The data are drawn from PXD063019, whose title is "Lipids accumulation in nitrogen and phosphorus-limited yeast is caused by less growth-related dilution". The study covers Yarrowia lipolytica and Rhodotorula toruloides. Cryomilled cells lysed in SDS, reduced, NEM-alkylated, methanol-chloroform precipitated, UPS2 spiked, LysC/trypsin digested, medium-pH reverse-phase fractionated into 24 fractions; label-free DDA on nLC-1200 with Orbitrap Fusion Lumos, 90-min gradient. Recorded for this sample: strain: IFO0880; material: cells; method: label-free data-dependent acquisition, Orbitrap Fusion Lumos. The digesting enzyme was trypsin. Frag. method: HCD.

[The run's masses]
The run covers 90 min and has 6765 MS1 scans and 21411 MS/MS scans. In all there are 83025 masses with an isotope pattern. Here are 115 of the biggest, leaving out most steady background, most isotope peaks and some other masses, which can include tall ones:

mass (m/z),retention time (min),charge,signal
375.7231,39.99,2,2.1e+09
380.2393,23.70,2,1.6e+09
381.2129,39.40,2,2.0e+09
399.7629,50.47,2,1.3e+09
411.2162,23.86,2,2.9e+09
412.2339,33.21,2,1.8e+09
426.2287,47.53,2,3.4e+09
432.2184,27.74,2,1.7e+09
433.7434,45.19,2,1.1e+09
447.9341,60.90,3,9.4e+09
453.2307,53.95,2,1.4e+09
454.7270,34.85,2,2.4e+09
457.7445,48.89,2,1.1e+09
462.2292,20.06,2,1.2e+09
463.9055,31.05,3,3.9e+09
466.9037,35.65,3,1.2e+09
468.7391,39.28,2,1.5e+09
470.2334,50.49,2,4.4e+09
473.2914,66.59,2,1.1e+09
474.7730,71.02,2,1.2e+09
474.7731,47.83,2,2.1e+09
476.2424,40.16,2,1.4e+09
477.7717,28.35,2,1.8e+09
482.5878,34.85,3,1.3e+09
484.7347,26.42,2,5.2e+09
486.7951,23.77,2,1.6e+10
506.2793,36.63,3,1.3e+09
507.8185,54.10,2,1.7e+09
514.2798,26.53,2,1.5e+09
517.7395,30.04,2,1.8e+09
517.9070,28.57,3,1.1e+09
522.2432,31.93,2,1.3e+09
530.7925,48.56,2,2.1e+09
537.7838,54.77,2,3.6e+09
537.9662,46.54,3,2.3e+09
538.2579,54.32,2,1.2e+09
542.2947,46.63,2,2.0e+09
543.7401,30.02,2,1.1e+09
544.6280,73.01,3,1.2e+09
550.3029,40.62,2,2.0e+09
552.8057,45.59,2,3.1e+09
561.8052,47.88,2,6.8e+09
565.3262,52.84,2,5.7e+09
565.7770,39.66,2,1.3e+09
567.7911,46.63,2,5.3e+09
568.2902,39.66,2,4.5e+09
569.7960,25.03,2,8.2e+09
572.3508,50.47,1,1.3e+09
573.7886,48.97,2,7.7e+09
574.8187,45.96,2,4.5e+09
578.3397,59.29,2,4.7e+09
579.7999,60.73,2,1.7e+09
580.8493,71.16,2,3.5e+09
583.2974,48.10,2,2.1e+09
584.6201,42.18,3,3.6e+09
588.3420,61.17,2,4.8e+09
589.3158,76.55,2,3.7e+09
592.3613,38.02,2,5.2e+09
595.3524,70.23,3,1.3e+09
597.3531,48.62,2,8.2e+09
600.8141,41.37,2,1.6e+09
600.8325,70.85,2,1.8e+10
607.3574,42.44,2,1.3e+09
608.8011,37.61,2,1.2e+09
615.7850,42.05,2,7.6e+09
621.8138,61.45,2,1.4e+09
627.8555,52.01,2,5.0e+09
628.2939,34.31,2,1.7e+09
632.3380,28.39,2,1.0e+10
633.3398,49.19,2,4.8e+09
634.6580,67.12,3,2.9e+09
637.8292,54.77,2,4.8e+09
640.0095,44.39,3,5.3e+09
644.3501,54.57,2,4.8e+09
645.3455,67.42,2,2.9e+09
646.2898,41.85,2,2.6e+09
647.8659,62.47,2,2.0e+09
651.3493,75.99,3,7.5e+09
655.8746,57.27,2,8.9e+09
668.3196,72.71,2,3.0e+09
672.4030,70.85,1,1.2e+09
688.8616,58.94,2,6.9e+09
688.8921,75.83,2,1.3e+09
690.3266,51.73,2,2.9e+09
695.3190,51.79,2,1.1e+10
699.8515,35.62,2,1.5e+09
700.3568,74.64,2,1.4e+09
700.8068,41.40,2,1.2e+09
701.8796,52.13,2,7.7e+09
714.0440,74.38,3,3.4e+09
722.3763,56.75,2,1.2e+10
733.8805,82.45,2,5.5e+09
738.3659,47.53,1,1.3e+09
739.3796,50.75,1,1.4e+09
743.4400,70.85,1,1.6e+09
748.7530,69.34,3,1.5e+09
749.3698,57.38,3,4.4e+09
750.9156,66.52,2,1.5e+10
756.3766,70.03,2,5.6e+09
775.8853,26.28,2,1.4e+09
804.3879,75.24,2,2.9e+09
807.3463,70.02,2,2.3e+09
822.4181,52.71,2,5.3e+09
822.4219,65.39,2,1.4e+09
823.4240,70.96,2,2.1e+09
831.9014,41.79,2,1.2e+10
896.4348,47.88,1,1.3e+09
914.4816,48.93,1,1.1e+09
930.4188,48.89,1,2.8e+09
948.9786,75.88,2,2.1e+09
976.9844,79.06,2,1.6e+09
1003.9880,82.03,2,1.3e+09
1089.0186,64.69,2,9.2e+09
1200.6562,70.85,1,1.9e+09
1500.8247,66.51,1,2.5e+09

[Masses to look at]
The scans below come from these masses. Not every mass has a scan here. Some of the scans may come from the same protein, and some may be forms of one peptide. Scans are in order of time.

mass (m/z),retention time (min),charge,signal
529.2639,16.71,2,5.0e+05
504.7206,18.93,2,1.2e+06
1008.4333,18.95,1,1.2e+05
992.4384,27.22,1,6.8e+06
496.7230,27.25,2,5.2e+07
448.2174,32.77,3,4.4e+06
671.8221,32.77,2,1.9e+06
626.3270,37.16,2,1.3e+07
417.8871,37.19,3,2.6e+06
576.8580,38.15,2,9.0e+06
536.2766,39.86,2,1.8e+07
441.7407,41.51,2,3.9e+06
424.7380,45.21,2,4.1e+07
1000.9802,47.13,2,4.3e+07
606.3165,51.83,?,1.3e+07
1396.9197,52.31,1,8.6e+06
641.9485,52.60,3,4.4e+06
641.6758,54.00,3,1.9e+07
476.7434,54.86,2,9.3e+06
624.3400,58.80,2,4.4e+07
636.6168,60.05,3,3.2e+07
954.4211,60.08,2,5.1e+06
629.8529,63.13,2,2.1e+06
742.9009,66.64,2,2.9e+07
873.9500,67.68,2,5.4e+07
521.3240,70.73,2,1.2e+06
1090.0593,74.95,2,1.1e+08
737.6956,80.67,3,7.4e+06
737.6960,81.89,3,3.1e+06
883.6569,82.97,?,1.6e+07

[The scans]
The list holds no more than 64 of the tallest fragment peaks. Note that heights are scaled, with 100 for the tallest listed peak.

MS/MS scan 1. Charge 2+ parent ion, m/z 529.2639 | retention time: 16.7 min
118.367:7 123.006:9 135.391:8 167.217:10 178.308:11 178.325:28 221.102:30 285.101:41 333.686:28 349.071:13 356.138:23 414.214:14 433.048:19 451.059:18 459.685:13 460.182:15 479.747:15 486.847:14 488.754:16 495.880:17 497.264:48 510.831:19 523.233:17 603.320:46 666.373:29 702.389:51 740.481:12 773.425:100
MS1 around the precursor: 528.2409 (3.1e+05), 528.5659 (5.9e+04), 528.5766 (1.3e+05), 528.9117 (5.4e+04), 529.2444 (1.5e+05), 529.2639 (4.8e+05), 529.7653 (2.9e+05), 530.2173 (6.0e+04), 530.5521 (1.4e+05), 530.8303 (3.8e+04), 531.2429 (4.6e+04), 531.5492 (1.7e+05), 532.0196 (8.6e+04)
Suggested sequence: M[Oxidation]HAVSLNNR, probability 90%
Source protein: GroES (Chaperonin 10)-like protein (AAT19DRAFT_16517, A0A2T0A3L9)
Explained peaks: 603.320 -> y5, 702.389 -> y6, 773.425 -> y7, 285.101 -> b2, 356.138 -> b3, 221.102 -> b2-CH4SO, 497.264 -> p-CH4SO++

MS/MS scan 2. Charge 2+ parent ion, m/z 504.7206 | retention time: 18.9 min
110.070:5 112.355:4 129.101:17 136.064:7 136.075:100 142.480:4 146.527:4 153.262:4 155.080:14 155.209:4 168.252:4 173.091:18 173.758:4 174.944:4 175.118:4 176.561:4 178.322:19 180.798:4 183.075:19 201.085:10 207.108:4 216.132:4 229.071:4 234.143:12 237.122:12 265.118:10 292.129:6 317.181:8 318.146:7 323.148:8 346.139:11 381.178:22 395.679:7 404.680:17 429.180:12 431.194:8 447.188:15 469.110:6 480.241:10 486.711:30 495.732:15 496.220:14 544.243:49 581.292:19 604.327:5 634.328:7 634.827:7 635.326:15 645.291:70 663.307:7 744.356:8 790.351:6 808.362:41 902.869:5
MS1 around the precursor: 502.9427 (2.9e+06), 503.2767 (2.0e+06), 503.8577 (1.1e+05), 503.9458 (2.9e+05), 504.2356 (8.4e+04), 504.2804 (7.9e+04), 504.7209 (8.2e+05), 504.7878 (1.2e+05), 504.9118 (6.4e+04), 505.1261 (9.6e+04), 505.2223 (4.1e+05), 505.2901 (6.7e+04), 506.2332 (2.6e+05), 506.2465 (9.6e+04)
Suggested sequence: EAYTYM[Oxidation]SK, probability 98%
Source protein: GroES (Chaperonin 10)-like protein (AAT19DRAFT_16517, A0A2T0A3L9)
Explained peaks: 234.143 -> y2, 381.178 -> y3, 544.243 -> y4, 645.291 -> y5, 323.148 -> y5++, 808.362 -> y6, 404.680 -> y6++, 201.085 -> b2, 129.101 -> y1-H2O, 216.132 -> y2-H2O, 317.181 -> y3-CH4SO, 480.241 -> y4-CH4SO, 581.292 -> y5-CH4SO, 744.356 -> y6-CH4SO, 790.351 -> y6-H2O, 395.679 -> y6-H2O++, 431.194 -> y7-H2O++, 183.075 -> b2-H2O, 346.139 -> b3-H2O, 447.188 -> b4-H2O, 173.091 -> a2, 237.122 -> int YT-CO, 265.118 -> int YT, 136.075 -> Y immonium

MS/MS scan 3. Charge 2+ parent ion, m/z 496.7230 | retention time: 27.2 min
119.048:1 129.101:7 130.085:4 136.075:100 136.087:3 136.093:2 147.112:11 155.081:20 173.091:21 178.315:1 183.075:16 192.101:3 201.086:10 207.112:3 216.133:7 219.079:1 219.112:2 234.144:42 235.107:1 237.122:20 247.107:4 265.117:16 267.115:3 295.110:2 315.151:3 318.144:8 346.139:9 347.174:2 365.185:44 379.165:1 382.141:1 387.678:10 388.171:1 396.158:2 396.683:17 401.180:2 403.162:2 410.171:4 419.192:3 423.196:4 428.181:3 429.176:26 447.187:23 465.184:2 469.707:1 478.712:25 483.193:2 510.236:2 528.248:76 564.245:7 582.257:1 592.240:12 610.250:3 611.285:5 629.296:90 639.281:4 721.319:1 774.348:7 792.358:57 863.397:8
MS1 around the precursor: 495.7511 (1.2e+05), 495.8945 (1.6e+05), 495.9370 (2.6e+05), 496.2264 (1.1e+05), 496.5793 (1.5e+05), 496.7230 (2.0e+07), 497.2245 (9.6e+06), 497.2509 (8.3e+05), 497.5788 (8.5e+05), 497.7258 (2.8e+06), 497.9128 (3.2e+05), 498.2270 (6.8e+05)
Relative to scan 2, this peptide measures about 16.00 Da lighter. Recurring here: that scan's b2 and y2. Moved by the same mass, divided by the ion's charge: scan 2's y3 to 365.185, y4 to 528.248, y5 to 629.296, y5++ to 315.151, y6 to 792.358.
Suggested sequence: EAYTYMSK, probability 99%
Source protein: GroES (Chaperonin 10)-like protein (AAT19DRAFT_16517, A0A2T0A3L9)
Explained peaks: 147.112 -> y1, 234.144 -> y2, 365.185 -> y3, 528.248 -> y4, 629.296 -> y5, 315.151 -> y5++, 792.358 -> y6, 396.683 -> y6++, 863.397 -> y7, 201.086 -> b2, 129.101 -> y1-H2O, 130.085 -> y1-NH3, 216.133 -> y2-H2O, 347.174 -> y3-H2O, 510.236 -> y4-H2O, 611.285 -> y5-H2O, 774.348 -> y6-H2O, 387.678 -> y6-H2O++, 388.171 -> y6-NH3++, 423.196 -> y7-H2O++, 183.075 -> b2-H2O, 346.139 -> b3-H2O, 447.187 -> b4-H2O, 610.250 -> b5-H2O, 173.091 -> a2, 207.112 -> int AY-CO, 219.079 -> int MS, 235.107 -> int AY, 237.122 -> int YT-CO, 247.107 -> int YT-H2O, 265.117 -> int YT, 267.115 -> int YM-CO, 295.110 -> int YM, 382.141 -> int YMS, 396.158 -> int TYM, 410.171 -> int YTY-H2O, 428.181 -> int YTY, 483.193 -> int TYMS, 136.075 -> Y immonium

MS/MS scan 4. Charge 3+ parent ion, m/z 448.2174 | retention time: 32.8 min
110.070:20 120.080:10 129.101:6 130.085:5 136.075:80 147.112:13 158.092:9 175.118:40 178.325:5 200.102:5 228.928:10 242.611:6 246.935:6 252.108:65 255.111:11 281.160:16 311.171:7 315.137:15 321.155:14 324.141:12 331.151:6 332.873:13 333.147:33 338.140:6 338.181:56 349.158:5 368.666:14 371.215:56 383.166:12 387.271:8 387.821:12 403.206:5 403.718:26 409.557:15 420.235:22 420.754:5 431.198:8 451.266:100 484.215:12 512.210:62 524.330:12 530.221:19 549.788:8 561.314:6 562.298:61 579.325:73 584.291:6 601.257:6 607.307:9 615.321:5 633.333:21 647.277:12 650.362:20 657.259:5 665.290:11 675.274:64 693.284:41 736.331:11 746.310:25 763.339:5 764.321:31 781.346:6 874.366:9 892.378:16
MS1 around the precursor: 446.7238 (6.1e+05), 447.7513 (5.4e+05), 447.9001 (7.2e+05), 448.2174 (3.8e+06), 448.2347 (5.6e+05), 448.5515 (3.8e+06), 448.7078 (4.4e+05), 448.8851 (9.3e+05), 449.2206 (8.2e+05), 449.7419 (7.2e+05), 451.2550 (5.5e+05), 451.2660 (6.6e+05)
Suggested sequence: EDREYAQLYR, probability 99%
Source protein: DNA helicase (FGENESH: predicted gene_4.171, A0A0K3C9U6)
Explained peaks: 175.118 -> y1, 338.181 -> y2, 451.266 -> y3, 579.325 -> y4, 650.362 -> y5, 549.788 -> y8++, 607.307 -> y9++, 530.221 -> b4, 693.284 -> b5, 764.321 -> b6, 892.378 -> b7, 158.092 -> y1-NH3, 321.155 -> y2-NH3, 561.314 -> y4-H2O, 562.298 -> y4-NH3, 633.333 -> y5-NH3, 383.166 -> b3-H2O, 512.210 -> b4-H2O, 675.274 -> b5-H2O, 338.140 -> b5-H2O++, 746.310 -> b6-H2O, 874.366 -> b7-H2O, 665.290 -> a5, 736.331 -> a6, 200.102 -> int AQ, 136.075 -> Y immonium

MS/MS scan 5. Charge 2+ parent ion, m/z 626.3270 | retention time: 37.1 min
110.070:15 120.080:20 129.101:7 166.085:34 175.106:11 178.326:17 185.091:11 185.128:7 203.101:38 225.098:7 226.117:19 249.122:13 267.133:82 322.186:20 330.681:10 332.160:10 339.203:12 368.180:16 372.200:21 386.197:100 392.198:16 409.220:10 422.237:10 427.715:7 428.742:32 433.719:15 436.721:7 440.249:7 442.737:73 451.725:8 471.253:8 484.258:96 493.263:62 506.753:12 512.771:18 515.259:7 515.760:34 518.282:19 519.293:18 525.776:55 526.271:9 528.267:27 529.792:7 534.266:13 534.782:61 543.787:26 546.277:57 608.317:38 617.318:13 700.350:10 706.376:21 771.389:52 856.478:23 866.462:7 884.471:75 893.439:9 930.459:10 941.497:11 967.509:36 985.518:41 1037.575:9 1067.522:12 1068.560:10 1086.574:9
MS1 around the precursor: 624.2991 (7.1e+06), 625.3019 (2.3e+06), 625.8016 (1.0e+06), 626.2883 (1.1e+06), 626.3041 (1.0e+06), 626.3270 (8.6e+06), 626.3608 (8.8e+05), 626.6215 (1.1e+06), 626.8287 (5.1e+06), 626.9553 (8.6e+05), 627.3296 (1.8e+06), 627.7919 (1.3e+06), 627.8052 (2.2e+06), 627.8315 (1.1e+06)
Suggested sequence: LAHSHPQITTF, probability 99%
Source protein: FGENESH: predicted gene_8.73 protein (FGENESH: predicted gene_8.73, A0A0K3CIA7)
Explained peaks: 166.085 -> y1, 267.133 -> y2, 368.180 -> y3, 706.376 -> y6, 930.459 -> y8, 1067.522 -> y9, 534.266 -> y9++, 185.128 -> b2, 322.186 -> b3, 409.220 -> b4, 546.277 -> b5, 771.389 -> b7, 386.197 -> b7++, 884.471 -> b8, 442.737 -> b8++, 985.518 -> b9, 493.263 -> b9++, 1086.574 -> b10, 543.787 -> b10++, 249.122 -> y2-H2O, 528.267 -> b5-H2O, 866.462 -> b8-H2O, 967.509 -> b9-H2O, 484.258 -> b9-H2O++, 1068.560 -> b10-H2O, 534.782 -> b10-H2O++, 518.282 -> a5, 856.478 -> a8, 617.318 -> p-H2O++, 175.106 -> int TT-CO, 185.091 -> int TT-H2O, 203.101 -> int TT, 225.098 -> int HS, 226.117 -> int PQ, 339.203 -> int PQI, 440.249 -> int PQIT, 110.070 -> H immonium, 120.080 -> F immonium

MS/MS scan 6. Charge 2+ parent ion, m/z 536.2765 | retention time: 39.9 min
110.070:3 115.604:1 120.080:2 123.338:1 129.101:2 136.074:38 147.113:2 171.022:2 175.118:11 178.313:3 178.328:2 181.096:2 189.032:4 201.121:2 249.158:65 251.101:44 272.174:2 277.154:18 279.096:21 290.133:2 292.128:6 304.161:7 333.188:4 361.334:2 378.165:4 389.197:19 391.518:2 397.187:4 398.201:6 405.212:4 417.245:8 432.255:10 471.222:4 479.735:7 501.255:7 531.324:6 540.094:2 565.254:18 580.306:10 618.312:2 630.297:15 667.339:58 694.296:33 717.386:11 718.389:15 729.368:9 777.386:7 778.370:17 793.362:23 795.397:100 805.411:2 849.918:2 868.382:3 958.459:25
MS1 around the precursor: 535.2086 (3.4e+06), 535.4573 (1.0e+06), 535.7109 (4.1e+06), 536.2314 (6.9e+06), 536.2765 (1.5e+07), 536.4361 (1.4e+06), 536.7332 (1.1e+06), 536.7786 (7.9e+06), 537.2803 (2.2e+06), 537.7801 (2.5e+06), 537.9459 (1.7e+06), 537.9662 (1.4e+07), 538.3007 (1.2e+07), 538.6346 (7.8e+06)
Suggested sequence: LYQSYLER, probability 99%
Source protein: DNA helicase (FGENESH: predicted gene_4.171, A0A0K3C9U6)
Explained peaks: 175.118 -> y1, 304.161 -> y2, 417.245 -> y3, 580.306 -> y4, 667.339 -> y5, 795.397 -> y6, 398.201 -> y6++, 958.459 -> y7, 479.735 -> y7++, 277.154 -> b2, 405.212 -> b3, 777.386 -> y6-H2O, 778.370 -> y6-NH3, 389.197 -> y6-H2O++, 471.222 -> y7-NH3++, 249.158 -> a2, 251.101 -> int SY, 292.128 -> int YQ, 136.074 -> Y immonium

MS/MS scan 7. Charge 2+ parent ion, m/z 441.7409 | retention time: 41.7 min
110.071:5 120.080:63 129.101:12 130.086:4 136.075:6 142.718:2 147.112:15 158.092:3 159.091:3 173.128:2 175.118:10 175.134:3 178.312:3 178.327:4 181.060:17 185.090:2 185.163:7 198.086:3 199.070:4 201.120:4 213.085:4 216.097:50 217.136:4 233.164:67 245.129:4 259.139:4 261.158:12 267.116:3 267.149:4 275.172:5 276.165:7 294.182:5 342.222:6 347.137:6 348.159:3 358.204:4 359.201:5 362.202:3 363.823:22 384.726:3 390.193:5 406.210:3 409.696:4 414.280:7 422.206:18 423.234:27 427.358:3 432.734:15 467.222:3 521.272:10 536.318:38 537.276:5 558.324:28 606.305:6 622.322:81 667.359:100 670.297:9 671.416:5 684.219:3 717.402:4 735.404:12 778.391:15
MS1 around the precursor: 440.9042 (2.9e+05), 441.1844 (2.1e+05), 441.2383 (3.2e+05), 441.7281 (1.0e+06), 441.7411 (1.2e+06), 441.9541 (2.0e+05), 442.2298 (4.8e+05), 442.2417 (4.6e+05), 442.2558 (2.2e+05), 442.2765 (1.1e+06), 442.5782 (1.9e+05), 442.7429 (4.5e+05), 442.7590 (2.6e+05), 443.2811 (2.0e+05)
Suggested sequence: FLTVM[Oxidation]QK, probability 99%
Source protein: RHTO0S06e05842g1_1 (FGENESH: predicted gene_3.416, A0A061AX20)
Explained peaks: 147.112 -> y1, 275.172 -> y2, 422.206 -> y3, 521.272 -> y4, 622.322 -> y5, 735.404 -> y6, 261.158 -> b2, 362.202 -> b3, 129.101 -> y1-H2O, 130.086 -> y1-NH3, 358.204 -> y3-CH4SO, 558.324 -> y5-CH4SO, 717.402 -> y6-H2O, 359.201 -> y6-H2O++, 233.164 -> a2, 432.734 -> p-H2O++, 348.159 -> int TVM[Oxidation], 120.080 -> F immonium
Probable co-eluting peptide: SQMLFTR/2 at m/z 441.73, with 175.118 -> y1, 216.097 -> b2, 276.165 -> y2, 347.137 -> b3, 423.234 -> y3, 536.318 -> y4, 667.359 -> y5

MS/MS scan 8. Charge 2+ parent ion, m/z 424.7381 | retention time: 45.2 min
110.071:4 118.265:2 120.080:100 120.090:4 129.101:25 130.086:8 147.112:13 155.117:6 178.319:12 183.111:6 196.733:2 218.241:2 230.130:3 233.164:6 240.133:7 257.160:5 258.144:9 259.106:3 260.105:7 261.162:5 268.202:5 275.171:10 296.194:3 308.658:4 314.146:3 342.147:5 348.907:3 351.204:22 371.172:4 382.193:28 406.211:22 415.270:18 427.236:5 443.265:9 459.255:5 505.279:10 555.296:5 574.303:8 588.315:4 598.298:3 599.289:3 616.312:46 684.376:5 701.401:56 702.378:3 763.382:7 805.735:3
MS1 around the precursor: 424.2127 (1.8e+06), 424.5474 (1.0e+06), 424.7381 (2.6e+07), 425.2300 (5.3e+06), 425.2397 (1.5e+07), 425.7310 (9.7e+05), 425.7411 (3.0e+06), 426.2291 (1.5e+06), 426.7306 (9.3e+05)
Compared with scan 7, this peptide measures about 34.01 Da lighter. Recurring here: that scan's b2, y1 and y2. Shifted by that mass: scan 7's y5 to 588.315, y6 to 701.401.
Suggested sequence: FLT[Dehydrated]VMQK, probability 90%
Source protein: RHTO0S06e05842g1_1 (FGENESH: predicted gene_3.416, A0A061AX20)
Explained peaks: 147.112 -> y1, 275.171 -> y2, 406.211 -> y3, 505.279 -> y4, 588.315 -> y5, 701.401 -> y6, 351.204 -> y6++, 261.162 -> b2, 443.265 -> b4, 574.303 -> b5, 129.101 -> y1-H2O, 130.086 -> y1-NH3, 257.160 -> y2-H2O, 258.144 -> y2-NH3, 684.376 -> y6-NH3, 233.164 -> a2, 415.270 -> a4, 155.117 -> int T[Dehydrated]V-CO, 183.111 -> int T[Dehydrated]V, 260.105 -> int MQ, 296.194 -> int LT[Dehydrated]V, 427.236 -> int LT[Dehydrated]VM, 120.080 -> F immonium

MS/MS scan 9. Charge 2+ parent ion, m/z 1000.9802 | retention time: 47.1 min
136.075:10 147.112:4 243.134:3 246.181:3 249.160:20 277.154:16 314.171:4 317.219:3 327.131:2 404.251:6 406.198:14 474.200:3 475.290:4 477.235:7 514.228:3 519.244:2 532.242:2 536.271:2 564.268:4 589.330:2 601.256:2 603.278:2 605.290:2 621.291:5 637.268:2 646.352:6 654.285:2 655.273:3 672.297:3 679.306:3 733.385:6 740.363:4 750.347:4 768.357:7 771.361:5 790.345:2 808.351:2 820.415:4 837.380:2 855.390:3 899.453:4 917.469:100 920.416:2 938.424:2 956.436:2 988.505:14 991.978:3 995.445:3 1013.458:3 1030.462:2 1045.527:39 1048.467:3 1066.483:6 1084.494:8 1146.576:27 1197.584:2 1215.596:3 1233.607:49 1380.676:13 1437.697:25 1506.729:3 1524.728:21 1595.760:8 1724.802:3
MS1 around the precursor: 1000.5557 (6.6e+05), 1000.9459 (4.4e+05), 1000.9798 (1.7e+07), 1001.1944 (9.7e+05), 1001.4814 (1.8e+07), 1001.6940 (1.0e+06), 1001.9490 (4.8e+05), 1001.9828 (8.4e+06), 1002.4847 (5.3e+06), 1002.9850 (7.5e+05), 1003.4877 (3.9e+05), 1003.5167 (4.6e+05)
Suggested sequence: YLEASGFSTGAPSSGNASAVK, probability 99%
Source protein: Proteophosphoglycan ppg4 (FGENESH: predicted gene_9.152, A0A0K3CKI1)
Explained peaks: 147.112 -> y1, 246.181 -> y2, 317.219 -> y3, 404.251 -> y4, 475.290 -> y5, 589.330 -> y6, 646.352 -> y7, 733.385 -> y8, 820.415 -> y9, 917.469 -> y10, 988.505 -> y11, 1045.527 -> y12, 1146.576 -> y13, 1233.607 -> y14, 1380.676 -> y15, 1437.697 -> y16, 1524.728 -> y17, 1595.760 -> y18, 1724.802 -> y19, 277.154 -> b2, 406.198 -> b3, 477.235 -> b4, 564.268 -> b5, 621.291 -> b6, 768.357 -> b7, 855.390 -> b8, 956.436 -> b9, 1013.458 -> b10, 1084.494 -> b11, 899.453 -> y10-H2O, 1215.596 -> y14-H2O, 1506.729 -> y17-H2O, 603.278 -> b6-H2O, 750.347 -> b7-H2O, 837.380 -> b8-H2O, 938.424 -> b9-H2O, 995.445 -> b10-H2O, 1066.483 -> b11-H2O, 249.160 -> a2, 536.271 -> a5, 740.363 -> a7, 991.978 -> p-H2O++, 243.134 -> int LE, 314.171 -> int LEA, 514.228 -> int PSSGNA, 136.075 -> Y immonium

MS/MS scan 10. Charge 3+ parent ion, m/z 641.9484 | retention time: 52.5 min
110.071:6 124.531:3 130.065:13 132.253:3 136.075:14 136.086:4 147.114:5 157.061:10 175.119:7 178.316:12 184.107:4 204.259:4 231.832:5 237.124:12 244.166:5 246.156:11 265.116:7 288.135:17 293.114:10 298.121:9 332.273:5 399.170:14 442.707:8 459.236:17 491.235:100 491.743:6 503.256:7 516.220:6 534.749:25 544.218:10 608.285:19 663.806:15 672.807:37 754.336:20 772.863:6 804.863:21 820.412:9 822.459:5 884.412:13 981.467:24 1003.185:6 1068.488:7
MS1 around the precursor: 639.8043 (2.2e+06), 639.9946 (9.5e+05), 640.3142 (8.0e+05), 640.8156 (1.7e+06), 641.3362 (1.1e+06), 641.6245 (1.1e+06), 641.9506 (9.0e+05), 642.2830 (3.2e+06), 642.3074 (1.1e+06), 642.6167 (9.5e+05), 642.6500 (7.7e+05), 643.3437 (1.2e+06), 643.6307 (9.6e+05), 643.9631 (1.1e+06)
Suggested sequence: EWTYEFSPPM[Oxidation]HAGEAR, probability 99%
Source protein: FGENESH: predicted gene_8.73 protein (FGENESH: predicted gene_8.73, A0A0K3CIA7)
Explained peaks: 175.119 -> y1, 246.156 -> y2, 503.256 -> y5, 884.412 -> y8, 442.707 -> y8++, 981.467 -> y9, 491.235 -> y9++, 1068.488 -> y10, 534.749 -> y10++, 608.285 -> y11++, 672.807 -> y12++, 754.336 -> y13++, 804.863 -> y14++, 820.412 -> y8-CH4SO, 459.236 -> y9-CH4SO++, 663.806 -> y12-H2O++, 772.863 -> y14-CH4SO++, 298.121 -> b2-H2O, 399.170 -> b3-H2O, 288.135 -> a2, 293.114 -> int YE, 110.071 -> H immonium, 136.075 -> Y immonium

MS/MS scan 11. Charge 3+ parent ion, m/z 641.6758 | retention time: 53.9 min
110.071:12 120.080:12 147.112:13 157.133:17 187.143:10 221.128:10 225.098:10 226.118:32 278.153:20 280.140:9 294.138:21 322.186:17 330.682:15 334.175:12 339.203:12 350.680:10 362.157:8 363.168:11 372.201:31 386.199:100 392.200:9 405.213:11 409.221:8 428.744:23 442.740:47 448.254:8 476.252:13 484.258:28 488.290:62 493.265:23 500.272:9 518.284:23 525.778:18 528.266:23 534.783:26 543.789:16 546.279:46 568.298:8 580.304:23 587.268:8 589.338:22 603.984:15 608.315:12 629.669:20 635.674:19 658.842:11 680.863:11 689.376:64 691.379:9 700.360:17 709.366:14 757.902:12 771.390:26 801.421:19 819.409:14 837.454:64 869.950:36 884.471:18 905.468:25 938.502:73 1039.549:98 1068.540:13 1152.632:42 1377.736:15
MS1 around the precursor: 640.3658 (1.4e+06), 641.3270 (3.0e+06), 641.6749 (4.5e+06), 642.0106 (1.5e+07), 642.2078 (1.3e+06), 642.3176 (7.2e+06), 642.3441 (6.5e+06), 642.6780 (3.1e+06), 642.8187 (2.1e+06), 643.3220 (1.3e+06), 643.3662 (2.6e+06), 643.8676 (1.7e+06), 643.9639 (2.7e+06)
Against scan 5, the neutral mass is about 671.37 Da heavier. Shared peaks include scan 5's b4, b5, b7, b7++, b8, b8++, b9++ and b10++. Shifted by that mass, divided by the ion's charge: scan 5's y1 to 837.454 (y7 here), y2 to 938.502 (y8 here), y3 to 1039.549 (y9 here), y6 to 1377.736 (y12 here), y9++ to 869.950 (y15++ here).
Suggested sequence: LAHSHPQITTFTTPLMK, probability 99%
Source protein: FGENESH: predicted gene_8.73 protein (FGENESH: predicted gene_8.73, A0A0K3CIA7)
Explained peaks: 147.112 -> y1, 278.153 -> y2, 488.290 -> y4, 589.338 -> y5, 837.454 -> y7, 938.502 -> y8, 1039.549 -> y9, 1152.632 -> y10, 1377.736 -> y12, 689.376 -> y12++, 757.902 -> y13++, 801.421 -> y14++, 869.950 -> y15++, 580.304 -> y15+++, 905.468 -> y16++, 603.984 -> y16+++, 322.186 -> b3, 409.221 -> b4, 546.279 -> b5, 771.390 -> b7, 386.199 -> b7++, 884.471 -> b8, 442.740 -> b8++, 493.265 -> b9++, 543.789 -> b10++, 680.863 -> y12-NH3++, 528.266 -> b5-H2O, 484.258 -> b9-H2O++, 534.783 -> b10-H2O++, 608.315 -> b11-H2O++, 658.842 -> b12-H2O++, 709.366 -> b13-H2O++, 157.133 -> a2, 518.284 -> a5, 635.674 -> p-H2O+++, 225.098 -> int HS, 226.118 -> int PQ, 339.203 -> int PQI, 362.157 -> int HSH, 110.071 -> H immonium, 120.080 -> F immonium

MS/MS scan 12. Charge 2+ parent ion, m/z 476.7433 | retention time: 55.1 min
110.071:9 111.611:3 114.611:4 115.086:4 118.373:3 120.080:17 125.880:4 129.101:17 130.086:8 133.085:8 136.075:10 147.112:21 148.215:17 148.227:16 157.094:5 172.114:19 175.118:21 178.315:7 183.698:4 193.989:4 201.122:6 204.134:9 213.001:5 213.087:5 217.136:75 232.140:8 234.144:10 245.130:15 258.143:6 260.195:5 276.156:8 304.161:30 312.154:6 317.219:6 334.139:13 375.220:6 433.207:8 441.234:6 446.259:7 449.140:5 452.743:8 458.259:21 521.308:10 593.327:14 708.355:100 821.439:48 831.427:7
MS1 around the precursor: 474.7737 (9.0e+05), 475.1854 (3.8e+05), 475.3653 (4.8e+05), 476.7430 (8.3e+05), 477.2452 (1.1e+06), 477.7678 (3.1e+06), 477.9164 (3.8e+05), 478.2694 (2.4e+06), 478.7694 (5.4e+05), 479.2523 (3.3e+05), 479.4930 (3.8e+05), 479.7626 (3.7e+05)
Suggested sequence: MLDFAVEK, probability 99%
Source protein: RHTO0S06e02278g1_1 (RHTO0S_06e02278g, A0A061B3E0)
Explained peaks: 147.112 -> y1, 276.156 -> y2, 375.220 -> y3, 446.259 -> y4, 593.327 -> y5, 708.355 -> y6, 821.439 -> y7, 245.130 -> b2, 129.101 -> y1-H2O, 130.086 -> y1-NH3, 258.143 -> y2-H2O, 217.136 -> a2, 334.139 -> int DFA, 433.207 -> int DFAV, 120.080 -> F immonium

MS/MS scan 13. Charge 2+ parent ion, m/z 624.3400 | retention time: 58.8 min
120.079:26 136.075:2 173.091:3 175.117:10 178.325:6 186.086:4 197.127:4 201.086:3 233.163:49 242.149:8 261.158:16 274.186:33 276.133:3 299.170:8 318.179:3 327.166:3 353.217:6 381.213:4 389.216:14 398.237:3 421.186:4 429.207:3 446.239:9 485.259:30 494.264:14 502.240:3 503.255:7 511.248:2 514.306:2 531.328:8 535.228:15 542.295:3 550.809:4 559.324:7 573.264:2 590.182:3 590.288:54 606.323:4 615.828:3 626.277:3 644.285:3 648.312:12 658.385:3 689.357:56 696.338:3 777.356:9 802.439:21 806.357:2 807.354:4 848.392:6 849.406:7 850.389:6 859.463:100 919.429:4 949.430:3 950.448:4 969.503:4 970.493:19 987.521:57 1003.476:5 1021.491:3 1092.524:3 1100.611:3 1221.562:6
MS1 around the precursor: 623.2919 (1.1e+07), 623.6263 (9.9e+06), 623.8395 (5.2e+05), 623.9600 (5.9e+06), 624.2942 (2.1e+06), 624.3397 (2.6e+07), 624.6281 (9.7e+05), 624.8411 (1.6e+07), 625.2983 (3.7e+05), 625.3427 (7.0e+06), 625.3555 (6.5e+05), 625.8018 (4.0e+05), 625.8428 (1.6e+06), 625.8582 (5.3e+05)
Suggested sequence: FLQGLVSNDVR, probability 99%
Source protein: Aminomethyltransferase (Rt10032_c09g3886, A0A511KHL1)
Explained peaks: 175.117 -> y1, 274.186 -> y2, 503.255 -> y4, 590.288 -> y5, 689.357 -> y6, 802.439 -> y7, 987.521 -> y9, 494.264 -> y9++, 1100.611 -> y10, 550.809 -> y10++, 261.158 -> b2, 389.216 -> b3, 446.239 -> b4, 559.324 -> b5, 658.385 -> b6, 859.463 -> b8, 573.264 -> y5-NH3, 969.503 -> y9-H2O, 970.493 -> y9-NH3, 485.259 -> y9-H2O++, 429.207 -> b4-NH3, 542.295 -> b5-NH3, 233.163 -> a2, 531.328 -> a5, 615.828 -> p-NH3++, 186.086 -> int QG, 242.149 -> int LQ, 299.170 -> int LQG, 398.237 -> int QGLV, 120.079 -> F immonium
Probable co-eluting peptide: SGTPHYYLTAEINMDR/3 at m/z 623.29, with 421.186 -> y3, 535.228 -> y4, 648.312 -> y5, 777.356 -> y6, 848.392 -> y7, 919.429 -> b8

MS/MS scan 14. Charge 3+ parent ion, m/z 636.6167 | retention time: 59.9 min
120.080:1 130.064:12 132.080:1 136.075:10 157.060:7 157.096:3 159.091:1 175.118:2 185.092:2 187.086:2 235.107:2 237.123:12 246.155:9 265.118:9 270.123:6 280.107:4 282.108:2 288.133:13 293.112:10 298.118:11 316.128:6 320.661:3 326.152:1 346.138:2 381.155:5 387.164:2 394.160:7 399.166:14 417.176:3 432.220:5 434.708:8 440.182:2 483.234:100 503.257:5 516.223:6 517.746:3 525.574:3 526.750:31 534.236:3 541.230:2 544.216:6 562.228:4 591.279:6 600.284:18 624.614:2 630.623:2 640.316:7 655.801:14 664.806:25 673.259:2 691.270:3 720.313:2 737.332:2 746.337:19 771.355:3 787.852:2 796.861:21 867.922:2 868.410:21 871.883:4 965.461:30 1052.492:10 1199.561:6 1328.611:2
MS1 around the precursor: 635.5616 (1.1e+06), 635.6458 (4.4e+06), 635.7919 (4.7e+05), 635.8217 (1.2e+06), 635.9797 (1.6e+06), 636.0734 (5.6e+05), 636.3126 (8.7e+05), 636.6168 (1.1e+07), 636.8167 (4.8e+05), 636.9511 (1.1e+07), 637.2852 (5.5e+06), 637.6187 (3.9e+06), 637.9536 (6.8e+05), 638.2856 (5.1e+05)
Compared with scan 10, the neutral mass is about 16.00 Da lighter. Recurring here: that scan's y1, y2 and y5. Moved by the same mass, divided by the ion's charge: scan 10's y8 to 868.410, y8++ to 434.708, y9 to 965.461, y9++ to 483.234, y10 to 1052.492.
Suggested sequence: EWTYEFSPPMHAGEAR, probability 99%
Source protein: FGENESH: predicted gene_8.73 protein (FGENESH: predicted gene_8.73, A0A0K3CIA7)
Explained peaks: 175.118 -> y1, 246.155 -> y2, 432.220 -> y4, 503.257 -> y5, 640.316 -> y6, 320.661 -> y6++, 771.355 -> y7, 868.410 -> y8, 434.708 -> y8++, 965.461 -> y9, 483.234 -> y9++, 1052.492 -> y10, 526.750 -> y10++, 1199.561 -> y11, 600.284 -> y11++, 1328.611 -> y12, 664.806 -> y12++, 746.337 -> y13++, 796.861 -> y14++, 316.128 -> b2, 417.176 -> b3, 517.746 -> y10-H2O++, 591.279 -> y11-H2O++, 655.801 -> y12-H2O++, 737.332 -> y13-H2O++, 787.852 -> y14-H2O++, 298.118 -> b2-H2O, 399.166 -> b3-H2O, 562.228 -> b4-H2O, 691.270 -> b5-H2O, 288.133 -> a2, 157.096 -> int SP-CO, 185.092 -> int SP, 235.107 -> int FS, 237.123 -> int TY-CO, 265.118 -> int TY, 293.112 -> int YE, 326.152 -> int PPM, 394.160 -> int TYE, 440.182 -> int YEF, 541.230 -> int TYEF, 120.080 -> F immonium, 136.075 -> Y immonium, 159.091 -> W immonium

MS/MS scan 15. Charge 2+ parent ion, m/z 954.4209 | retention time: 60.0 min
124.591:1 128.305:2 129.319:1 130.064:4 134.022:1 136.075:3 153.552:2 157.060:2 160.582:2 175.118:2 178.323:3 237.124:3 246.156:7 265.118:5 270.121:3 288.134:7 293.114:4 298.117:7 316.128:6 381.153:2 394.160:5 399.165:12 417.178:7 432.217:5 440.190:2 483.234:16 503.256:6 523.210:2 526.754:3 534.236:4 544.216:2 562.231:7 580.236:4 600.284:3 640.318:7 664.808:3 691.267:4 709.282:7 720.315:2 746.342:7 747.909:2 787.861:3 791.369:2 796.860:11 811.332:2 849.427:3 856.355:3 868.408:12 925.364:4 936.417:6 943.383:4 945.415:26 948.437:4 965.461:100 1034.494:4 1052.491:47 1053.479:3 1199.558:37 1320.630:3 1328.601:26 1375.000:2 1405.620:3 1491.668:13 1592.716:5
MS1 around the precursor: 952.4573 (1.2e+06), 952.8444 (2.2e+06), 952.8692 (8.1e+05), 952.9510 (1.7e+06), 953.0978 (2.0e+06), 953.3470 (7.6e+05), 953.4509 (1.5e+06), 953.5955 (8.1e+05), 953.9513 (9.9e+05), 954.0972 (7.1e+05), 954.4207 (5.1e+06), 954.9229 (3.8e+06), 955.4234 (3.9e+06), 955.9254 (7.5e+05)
The same neutral mass as scan 14, at another charge and at about the same time. Recurring here: scan 14's y10, y10++, y11, y11++, y12, y12++, y13++ and y14++.
Suggested sequence: EWTYEFSPPMHAGEAR, probability 99%
Source protein: FGENESH: predicted gene_8.73 protein (FGENESH: predicted gene_8.73, A0A0K3CIA7)
Explained peaks: 175.118 -> y1, 246.156 -> y2, 432.217 -> y4, 503.256 -> y5, 640.318 -> y6, 868.408 -> y8, 965.461 -> y9, 483.234 -> y9++, 1052.491 -> y10, 526.754 -> y10++, 1199.558 -> y11, 600.284 -> y11++, 1328.601 -> y12, 664.808 -> y12++, 1491.668 -> y13, 746.342 -> y13++, 1592.716 -> y14, 796.860 -> y14++, 316.128 -> b2, 417.178 -> b3, 580.236 -> b4, 709.282 -> b5, 856.355 -> b6, 943.383 -> b7, 948.437 -> y9-NH3, 787.861 -> y14-H2O++, 298.117 -> b2-H2O, 399.165 -> b3-H2O, 562.231 -> b4-H2O, 691.267 -> b5-H2O, 925.364 -> b7-H2O, 288.134 -> a2, 945.415 -> p-H2O++, 237.124 -> int TY-CO, 265.118 -> int TY, 293.114 -> int YE, 394.160 -> int TYE, 136.075 -> Y immonium

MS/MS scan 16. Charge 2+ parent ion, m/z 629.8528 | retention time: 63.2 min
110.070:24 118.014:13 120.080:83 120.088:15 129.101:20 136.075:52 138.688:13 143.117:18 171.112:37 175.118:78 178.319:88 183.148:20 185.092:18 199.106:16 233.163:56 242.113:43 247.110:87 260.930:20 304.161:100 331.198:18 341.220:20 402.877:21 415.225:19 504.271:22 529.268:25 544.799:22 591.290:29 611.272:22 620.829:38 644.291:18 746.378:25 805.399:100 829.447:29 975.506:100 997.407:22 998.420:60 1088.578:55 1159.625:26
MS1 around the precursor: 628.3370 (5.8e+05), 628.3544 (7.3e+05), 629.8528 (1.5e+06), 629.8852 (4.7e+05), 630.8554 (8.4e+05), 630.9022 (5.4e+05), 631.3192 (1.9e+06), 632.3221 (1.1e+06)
Suggested sequence: VALGISDVTIDR, probability 98%
Source protein: FGENESH: predicted gene_8.73 protein (FGENESH: predicted gene_8.73, A0A0K3CIA7)
Explained peaks: 175.118 -> y1, 504.271 -> y4, 805.399 -> y7, 975.506 -> y9, 1088.578 -> y10, 544.799 -> y10++, 1159.625 -> y11, 171.112 -> b2, 341.220 -> b4, 143.117 -> a2

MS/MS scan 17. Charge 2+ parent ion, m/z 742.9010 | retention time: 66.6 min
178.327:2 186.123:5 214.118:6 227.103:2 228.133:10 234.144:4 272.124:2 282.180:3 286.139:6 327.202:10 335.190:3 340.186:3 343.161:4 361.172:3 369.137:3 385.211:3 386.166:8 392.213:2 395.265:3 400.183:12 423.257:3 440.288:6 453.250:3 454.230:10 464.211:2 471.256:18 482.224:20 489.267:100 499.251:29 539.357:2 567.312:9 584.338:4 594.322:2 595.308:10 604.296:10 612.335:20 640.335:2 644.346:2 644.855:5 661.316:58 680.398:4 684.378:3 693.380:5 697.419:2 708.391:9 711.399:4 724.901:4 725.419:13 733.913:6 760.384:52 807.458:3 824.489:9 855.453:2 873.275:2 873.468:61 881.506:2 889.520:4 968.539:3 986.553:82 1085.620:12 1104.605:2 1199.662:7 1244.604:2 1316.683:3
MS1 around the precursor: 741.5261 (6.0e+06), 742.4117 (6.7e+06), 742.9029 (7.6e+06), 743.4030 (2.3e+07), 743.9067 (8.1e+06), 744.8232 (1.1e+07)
Suggested sequence: GDINVLLVGDPGTSK, probability 99%
Source protein: DNA helicase (FGENESH: predicted gene_4.171, A0A0K3C9U6)
Explained peaks: 234.144 -> y2, 335.190 -> y3, 392.213 -> y4, 489.267 -> y5, 604.296 -> y6, 661.316 -> y7, 760.384 -> y8, 873.468 -> y9, 986.553 -> y10, 1085.620 -> y11, 1199.662 -> y12, 286.139 -> b3, 400.183 -> b4, 499.251 -> b5, 612.335 -> b6, 725.419 -> b7, 824.489 -> b8, 881.506 -> b9, 471.256 -> y5-H2O, 855.453 -> y9-H2O, 968.539 -> y10-H2O, 482.224 -> b5-NH3, 594.322 -> b6-H2O, 595.308 -> b6-NH3, 708.391 -> b7-NH3, 807.458 -> b8-NH3, 584.338 -> a6, 697.419 -> a7, 186.123 -> int NV-CO, 214.118 -> int NV, 228.133 -> int IN, 272.124 -> int VGD, 327.202 -> int INV, 343.161 -> int DIN, 385.211 -> int LVGD, 440.288 -> int INVL

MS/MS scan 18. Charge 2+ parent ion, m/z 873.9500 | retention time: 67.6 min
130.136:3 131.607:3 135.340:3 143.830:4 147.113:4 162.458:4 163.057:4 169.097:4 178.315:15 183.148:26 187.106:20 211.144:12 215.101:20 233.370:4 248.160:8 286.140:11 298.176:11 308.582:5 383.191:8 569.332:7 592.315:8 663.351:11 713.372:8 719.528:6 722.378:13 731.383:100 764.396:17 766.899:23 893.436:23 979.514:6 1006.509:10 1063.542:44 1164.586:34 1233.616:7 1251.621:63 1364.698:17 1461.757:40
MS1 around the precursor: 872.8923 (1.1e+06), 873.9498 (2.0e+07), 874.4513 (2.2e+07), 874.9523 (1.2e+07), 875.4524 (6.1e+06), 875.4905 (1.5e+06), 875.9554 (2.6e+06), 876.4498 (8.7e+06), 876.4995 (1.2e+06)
Suggested sequence: DVAPLSTGIETAGGVMTK, probability 99%
Source protein: Heat shock protein 70 family (AAT19DRAFT_9983, A0A2T0A1H5)
Explained peaks: 147.113 -> y1, 248.160 -> y2, 592.315 -> y6, 663.351 -> y7, 764.396 -> y8, 893.436 -> y9, 1006.509 -> y10, 1063.542 -> y11, 1164.586 -> y12, 1251.621 -> y13, 1364.698 -> y14, 1461.757 -> y15, 731.383 -> y15++, 766.899 -> y16++, 215.101 -> b2, 286.140 -> b3, 383.191 -> b4, 1233.616 -> y13-H2O, 722.378 -> y15-H2O++, 187.106 -> a2, 169.097 -> int AP, 183.148 -> int PL-CO, 211.144 -> int PL, 298.176 -> int PLS, 569.332 -> int PLSTGI

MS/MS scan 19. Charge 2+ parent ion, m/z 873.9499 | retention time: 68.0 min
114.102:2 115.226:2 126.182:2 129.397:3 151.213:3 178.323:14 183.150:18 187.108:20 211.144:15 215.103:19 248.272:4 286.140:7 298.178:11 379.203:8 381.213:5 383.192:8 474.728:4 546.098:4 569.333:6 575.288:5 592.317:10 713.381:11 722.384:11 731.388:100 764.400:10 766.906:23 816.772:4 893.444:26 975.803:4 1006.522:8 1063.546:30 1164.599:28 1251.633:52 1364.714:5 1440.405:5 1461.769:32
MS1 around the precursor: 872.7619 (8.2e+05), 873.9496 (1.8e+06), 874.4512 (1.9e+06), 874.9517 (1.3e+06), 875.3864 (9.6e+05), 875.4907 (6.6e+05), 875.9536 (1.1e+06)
Same precursor as scan 18 and at about the same time. The peaks in common include scan 18's y10, y11, y12, y13, y14, y15, y15++ and y16++.
Suggested sequence: DVAPLSTGIETAGGVMTK, probability 99%
Source protein: Heat shock protein 70 family (AAT19DRAFT_9983, A0A2T0A1H5)
Explained peaks: 379.203 -> y3, 592.317 -> y6, 764.400 -> y8, 893.444 -> y9, 1006.522 -> y10, 1063.546 -> y11, 1164.599 -> y12, 1251.633 -> y13, 1364.714 -> y14, 1461.769 -> y15, 731.388 -> y15++, 766.906 -> y16++, 215.103 -> b2, 286.140 -> b3, 383.192 -> b4, 575.288 -> y6-NH3, 722.384 -> y15-H2O++, 187.108 -> a2, 183.150 -> int PL-CO, 211.144 -> int PL, 298.178 -> int PLS, 569.333 -> int PLSTGI

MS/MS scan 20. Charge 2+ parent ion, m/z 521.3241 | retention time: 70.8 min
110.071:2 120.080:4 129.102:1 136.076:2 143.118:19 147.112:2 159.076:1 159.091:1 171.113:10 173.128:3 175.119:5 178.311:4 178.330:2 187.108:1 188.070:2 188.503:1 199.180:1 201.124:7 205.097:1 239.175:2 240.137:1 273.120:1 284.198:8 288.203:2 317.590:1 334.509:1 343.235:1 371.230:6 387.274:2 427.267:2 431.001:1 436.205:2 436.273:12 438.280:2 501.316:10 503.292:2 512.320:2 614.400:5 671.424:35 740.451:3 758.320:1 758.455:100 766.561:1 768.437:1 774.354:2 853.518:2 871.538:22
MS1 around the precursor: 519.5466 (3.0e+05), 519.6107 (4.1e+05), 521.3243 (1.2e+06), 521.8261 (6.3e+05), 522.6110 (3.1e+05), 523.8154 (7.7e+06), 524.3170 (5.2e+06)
Suggested sequence: GLISGLNVLR, probability 99%
Source protein: Heat shock protein 70 family (AAT19DRAFT_9983, A0A2T0A1H5)
Explained peaks: 175.119 -> y1, 288.203 -> y2, 387.274 -> y3, 501.316 -> y4, 614.400 -> y5, 671.424 -> y6, 758.455 -> y7, 871.538 -> y8, 436.273 -> y8++, 171.113 -> b2, 284.198 -> b3, 371.230 -> b4, 740.451 -> y7-H2O, 427.267 -> y8-H2O++, 143.118 -> a2, 343.235 -> a4, 512.320 -> p-H2O++, 173.128 -> int IS-CO, 201.124 -> int IS

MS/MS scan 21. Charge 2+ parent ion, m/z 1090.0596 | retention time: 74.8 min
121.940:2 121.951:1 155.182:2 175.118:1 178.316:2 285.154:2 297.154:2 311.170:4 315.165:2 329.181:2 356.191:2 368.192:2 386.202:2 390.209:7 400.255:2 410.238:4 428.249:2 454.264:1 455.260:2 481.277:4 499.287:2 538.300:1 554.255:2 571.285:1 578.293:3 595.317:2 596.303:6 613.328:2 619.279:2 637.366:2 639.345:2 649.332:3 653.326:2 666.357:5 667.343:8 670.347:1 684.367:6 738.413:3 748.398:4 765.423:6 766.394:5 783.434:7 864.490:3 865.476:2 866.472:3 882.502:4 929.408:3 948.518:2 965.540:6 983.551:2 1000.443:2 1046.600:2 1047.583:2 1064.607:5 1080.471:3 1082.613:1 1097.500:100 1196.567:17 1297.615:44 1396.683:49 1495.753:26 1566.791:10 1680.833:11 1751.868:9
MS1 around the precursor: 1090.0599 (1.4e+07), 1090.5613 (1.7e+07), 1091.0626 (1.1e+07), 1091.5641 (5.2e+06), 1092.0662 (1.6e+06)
Suggested sequence: LGGTVANAVVTVPAYFNDSQR, probability 99%
Source protein: Heat shock protein 70 family (AAT19DRAFT_9983, A0A2T0A1H5)
Explained peaks: 175.118 -> y1, 390.209 -> y3, 619.279 -> y5, 929.408 -> y7, 1000.443 -> y8, 1097.500 -> y9, 1196.567 -> y10, 1297.615 -> y11, 1396.683 -> y12, 1495.753 -> y13, 1566.791 -> y14, 1680.833 -> y15, 1751.868 -> y16, 329.181 -> b4, 428.249 -> b5, 499.287 -> b6, 613.328 -> b7, 684.367 -> b8, 783.434 -> b9, 882.502 -> b10, 983.551 -> b11, 1082.613 -> b12, 1080.471 -> y9-NH3, 311.170 -> b4-H2O, 410.238 -> b5-H2O, 481.277 -> b6-H2O, 595.317 -> b7-H2O, 596.303 -> b7-NH3, 666.357 -> b8-H2O, 667.343 -> b8-NH3, 765.423 -> b9-H2O, 864.490 -> b10-H2O, 865.476 -> b10-NH3, 965.540 -> b11-H2O, 1064.607 -> b12-H2O, 400.255 -> a5, 285.154 -> int VAN, 315.165 -> int GGTV, 356.191 -> int VANA, 386.202 -> int TVAN

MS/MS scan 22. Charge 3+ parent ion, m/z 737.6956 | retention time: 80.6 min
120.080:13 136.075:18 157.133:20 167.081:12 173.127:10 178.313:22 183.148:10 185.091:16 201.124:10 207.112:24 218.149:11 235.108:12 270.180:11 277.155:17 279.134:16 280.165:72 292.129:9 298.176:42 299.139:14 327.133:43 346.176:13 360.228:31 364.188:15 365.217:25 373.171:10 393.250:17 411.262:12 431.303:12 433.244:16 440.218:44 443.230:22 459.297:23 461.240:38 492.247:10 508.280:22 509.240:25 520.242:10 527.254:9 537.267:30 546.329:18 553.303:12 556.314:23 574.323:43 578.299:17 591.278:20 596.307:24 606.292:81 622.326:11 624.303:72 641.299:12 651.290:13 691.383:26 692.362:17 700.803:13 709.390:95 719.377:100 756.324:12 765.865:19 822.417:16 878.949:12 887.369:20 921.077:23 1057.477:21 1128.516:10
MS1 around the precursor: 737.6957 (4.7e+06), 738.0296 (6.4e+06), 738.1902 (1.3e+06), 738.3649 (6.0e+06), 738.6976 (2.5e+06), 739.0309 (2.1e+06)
Suggested sequence: SFGYIILTTSAGIMDHEEAR, probability 90%
Source protein: RHTO0S06e05842g1_1 (FGENESH: predicted gene_3.416, A0A061AX20)
Explained peaks: 641.299 -> y5, 756.324 -> y6, 887.369 -> y7, 1057.477 -> y9, 1128.516 -> y10, 765.865 -> y14++, 822.417 -> y15++, 878.949 -> y16++, 235.108 -> b2, 292.129 -> b3, 520.242 -> y9-H2O++, 700.803 -> y13-NH3++, 207.112 -> a2, 120.080 -> F immonium, 136.075 -> Y immonium

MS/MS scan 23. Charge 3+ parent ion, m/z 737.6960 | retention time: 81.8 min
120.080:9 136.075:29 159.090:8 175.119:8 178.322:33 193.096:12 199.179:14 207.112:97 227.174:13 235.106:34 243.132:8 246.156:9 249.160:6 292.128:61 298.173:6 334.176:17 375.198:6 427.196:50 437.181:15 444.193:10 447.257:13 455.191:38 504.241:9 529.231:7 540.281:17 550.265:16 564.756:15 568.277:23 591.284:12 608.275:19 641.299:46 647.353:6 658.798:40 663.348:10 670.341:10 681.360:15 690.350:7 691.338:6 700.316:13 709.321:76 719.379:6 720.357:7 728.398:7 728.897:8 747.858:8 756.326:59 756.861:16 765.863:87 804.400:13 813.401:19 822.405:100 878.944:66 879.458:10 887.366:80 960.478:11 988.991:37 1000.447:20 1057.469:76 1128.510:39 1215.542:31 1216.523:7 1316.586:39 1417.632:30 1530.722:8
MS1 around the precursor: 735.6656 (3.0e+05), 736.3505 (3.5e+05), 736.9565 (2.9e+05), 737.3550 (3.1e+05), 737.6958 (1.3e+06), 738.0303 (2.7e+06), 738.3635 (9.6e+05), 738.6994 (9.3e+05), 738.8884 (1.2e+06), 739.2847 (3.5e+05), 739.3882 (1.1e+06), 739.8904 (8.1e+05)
Same precursor as scan 22. Shared peaks include that scan's y5, y6, y7, y9, y10, y14++, y15++ and y16++.
Suggested sequence: SFGYIILTTSAGIMDHEEAR, probability 99%
Source protein: RHTO0S06e05842g1_1 (FGENESH: predicted gene_3.416, A0A061AX20)
Explained peaks: 175.119 -> y1, 246.156 -> y2, 375.198 -> y3, 504.241 -> y4, 641.299 -> y5, 756.326 -> y6, 887.366 -> y7, 1000.447 -> y8, 1057.469 -> y9, 1128.510 -> y10, 564.756 -> y10++, 1215.542 -> y11, 608.275 -> y11++, 1316.586 -> y12, 658.798 -> y12++, 1417.632 -> y13, 709.321 -> y13++, 1530.722 -> y14, 765.863 -> y14++, 822.405 -> y15++, 878.944 -> y16++, 960.478 -> y17++, 988.991 -> y18++, 235.106 -> b2, 292.128 -> b3, 455.191 -> b4, 568.277 -> b5, 681.360 -> b6, 700.316 -> y13-H2O++, 756.861 -> y14-H2O++, 813.401 -> y15-H2O++, 437.181 -> b4-H2O, 550.265 -> b5-H2O, 663.348 -> b6-H2O, 207.112 -> a2, 427.196 -> a4, 540.281 -> a5, 199.179 -> int II-CO, 227.174 -> int II, 334.176 -> int GYI, 447.257 -> int GYII, 120.080 -> F immonium, 136.075 -> Y immonium

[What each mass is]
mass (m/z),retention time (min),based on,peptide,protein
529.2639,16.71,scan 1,M[Oxidation]HAVSLNNR,GroES (Chaperonin 10)-like protein (A0A2T0A3L9)
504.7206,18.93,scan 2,EAYTYM[Oxidation]SK,GroES (Chaperonin 10)-like protein (A0A2T0A3L9)
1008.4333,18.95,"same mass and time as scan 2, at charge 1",EAYTYM[Oxidation]SK,GroES (Chaperonin 10)-like protein (A0A2T0A3L9)
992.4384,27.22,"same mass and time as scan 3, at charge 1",EAYTYMSK,GroES (Chaperonin 10)-like protein (A0A2T0A3L9)
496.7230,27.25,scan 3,EAYTYMSK,GroES (Chaperonin 10)-like protein (A0A2T0A3L9)
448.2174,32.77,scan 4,EDREYAQLYR,DNA helicase (A0A0K3C9U6)
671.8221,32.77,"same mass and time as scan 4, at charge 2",EDREYAQLYR,DNA helicase (A0A0K3C9U6)
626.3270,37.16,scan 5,LAHSHPQITTF,FGENESH: predicted gene_8.73 protein (A0A0K3CIA7)
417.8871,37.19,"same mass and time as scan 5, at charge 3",LAHSHPQITTF,FGENESH: predicted gene_8.73 protein (A0A0K3CIA7)
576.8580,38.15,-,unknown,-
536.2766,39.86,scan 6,LYQSYLER,DNA helicase (A0A0K3C9U6)
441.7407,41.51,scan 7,FLTVM[Oxidation]QK,RHTO0S06e05842g1_1 (A0A061AX20)
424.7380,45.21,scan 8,FLT[Dehydrated]VMQK,RHTO0S06e05842g1_1 (A0A061AX20)
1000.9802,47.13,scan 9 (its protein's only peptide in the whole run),YLEASGFSTGAPSSGNASAVK,Proteophosphoglycan ppg4 (A0A0K3CKI1) (rests on one peptide)
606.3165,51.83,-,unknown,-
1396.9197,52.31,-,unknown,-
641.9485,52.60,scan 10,EWTYEFSPPM[Oxidation]HAGEAR,FGENESH: predicted gene_8.73 protein (A0A0K3CIA7)
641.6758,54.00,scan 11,LAHSHPQITTFTTPLMK,FGENESH: predicted gene_8.73 protein (A0A0K3CIA7)
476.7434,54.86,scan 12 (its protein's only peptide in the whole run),MLDFAVEK,RHTO0S06e02278g1_1 (A0A061B3E0) (rests on one peptide)
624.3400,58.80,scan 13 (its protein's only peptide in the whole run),FLQGLVSNDVR,Aminomethyltransferase (A0A511KHL1) (rests on one peptide)
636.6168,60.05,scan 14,EWTYEFSPPMHAGEAR,FGENESH: predicted gene_8.73 protein (A0A0K3CIA7)
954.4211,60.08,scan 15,EWTYEFSPPMHAGEAR,FGENESH: predicted gene_8.73 protein (A0A0K3CIA7)
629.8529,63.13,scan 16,VALGISDVTIDR,FGENESH: predicted gene_8.73 protein (A0A0K3CIA7)
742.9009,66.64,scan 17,GDINVLLVGDPGTSK,DNA helicase (A0A0K3C9U6)
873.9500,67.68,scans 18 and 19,DVAPLSTGIETAGGVMTK,Heat shock protein 70 family (A0A2T0A1H5)
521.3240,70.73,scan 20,GLISGLNVLR,Heat shock protein 70 family (A0A2T0A1H5)
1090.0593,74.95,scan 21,LGGTVANAVVTVPAYFNDSQR,Heat shock protein 70 family (A0A2T0A1H5)
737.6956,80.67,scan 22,SFGYIILTTSAGIMDHEEAR,RHTO0S06e05842g1_1 (A0A061AX20)
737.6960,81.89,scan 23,SFGYIILTTSAGIMDHEEAR,RHTO0S06e05842g1_1 (A0A061AX20)
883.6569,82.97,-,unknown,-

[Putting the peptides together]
- Scans 1, 2 and 3: 2 peptides of GroES (Chaperonin 10)-like protein (AAT19DRAFT_16517, A0A2T0A3L9). These scans cover residues 45-53 and 345-352 of its 363 residues.
- Scans 4, 6 and 17: 3 peptides of DNA helicase (FGENESH: predicted gene_4.171, A0A0K3C9U6). These scans cover residues 302-309, 344-353 and 696-710 of its 1074 residues.
- Scans 5, 10, 11, 14, 15 and 16: 4 peptides of FGENESH: predicted gene_8.73 protein (FGENESH: predicted gene_8.73, A0A0K3CIA7). These scans cover residues 63-79, 90-105 and 117-128 of its 256 residues.
- Scans 7, 8, 22 and 23: 2 peptides of RHTO0S06e05842g1_1 (FGENESH: predicted gene_3.416, A0A061AX20). These scans cover residues 36-42 and 97-116 of its 129 residues.
- Scans 18, 19, 20 and 21: 3 peptides of Heat shock protein 70 family (AAT19DRAFT_9983, A0A2T0A1H5). These scans cover residues 134-154, 161-170 and 394-411 of its 663 residues.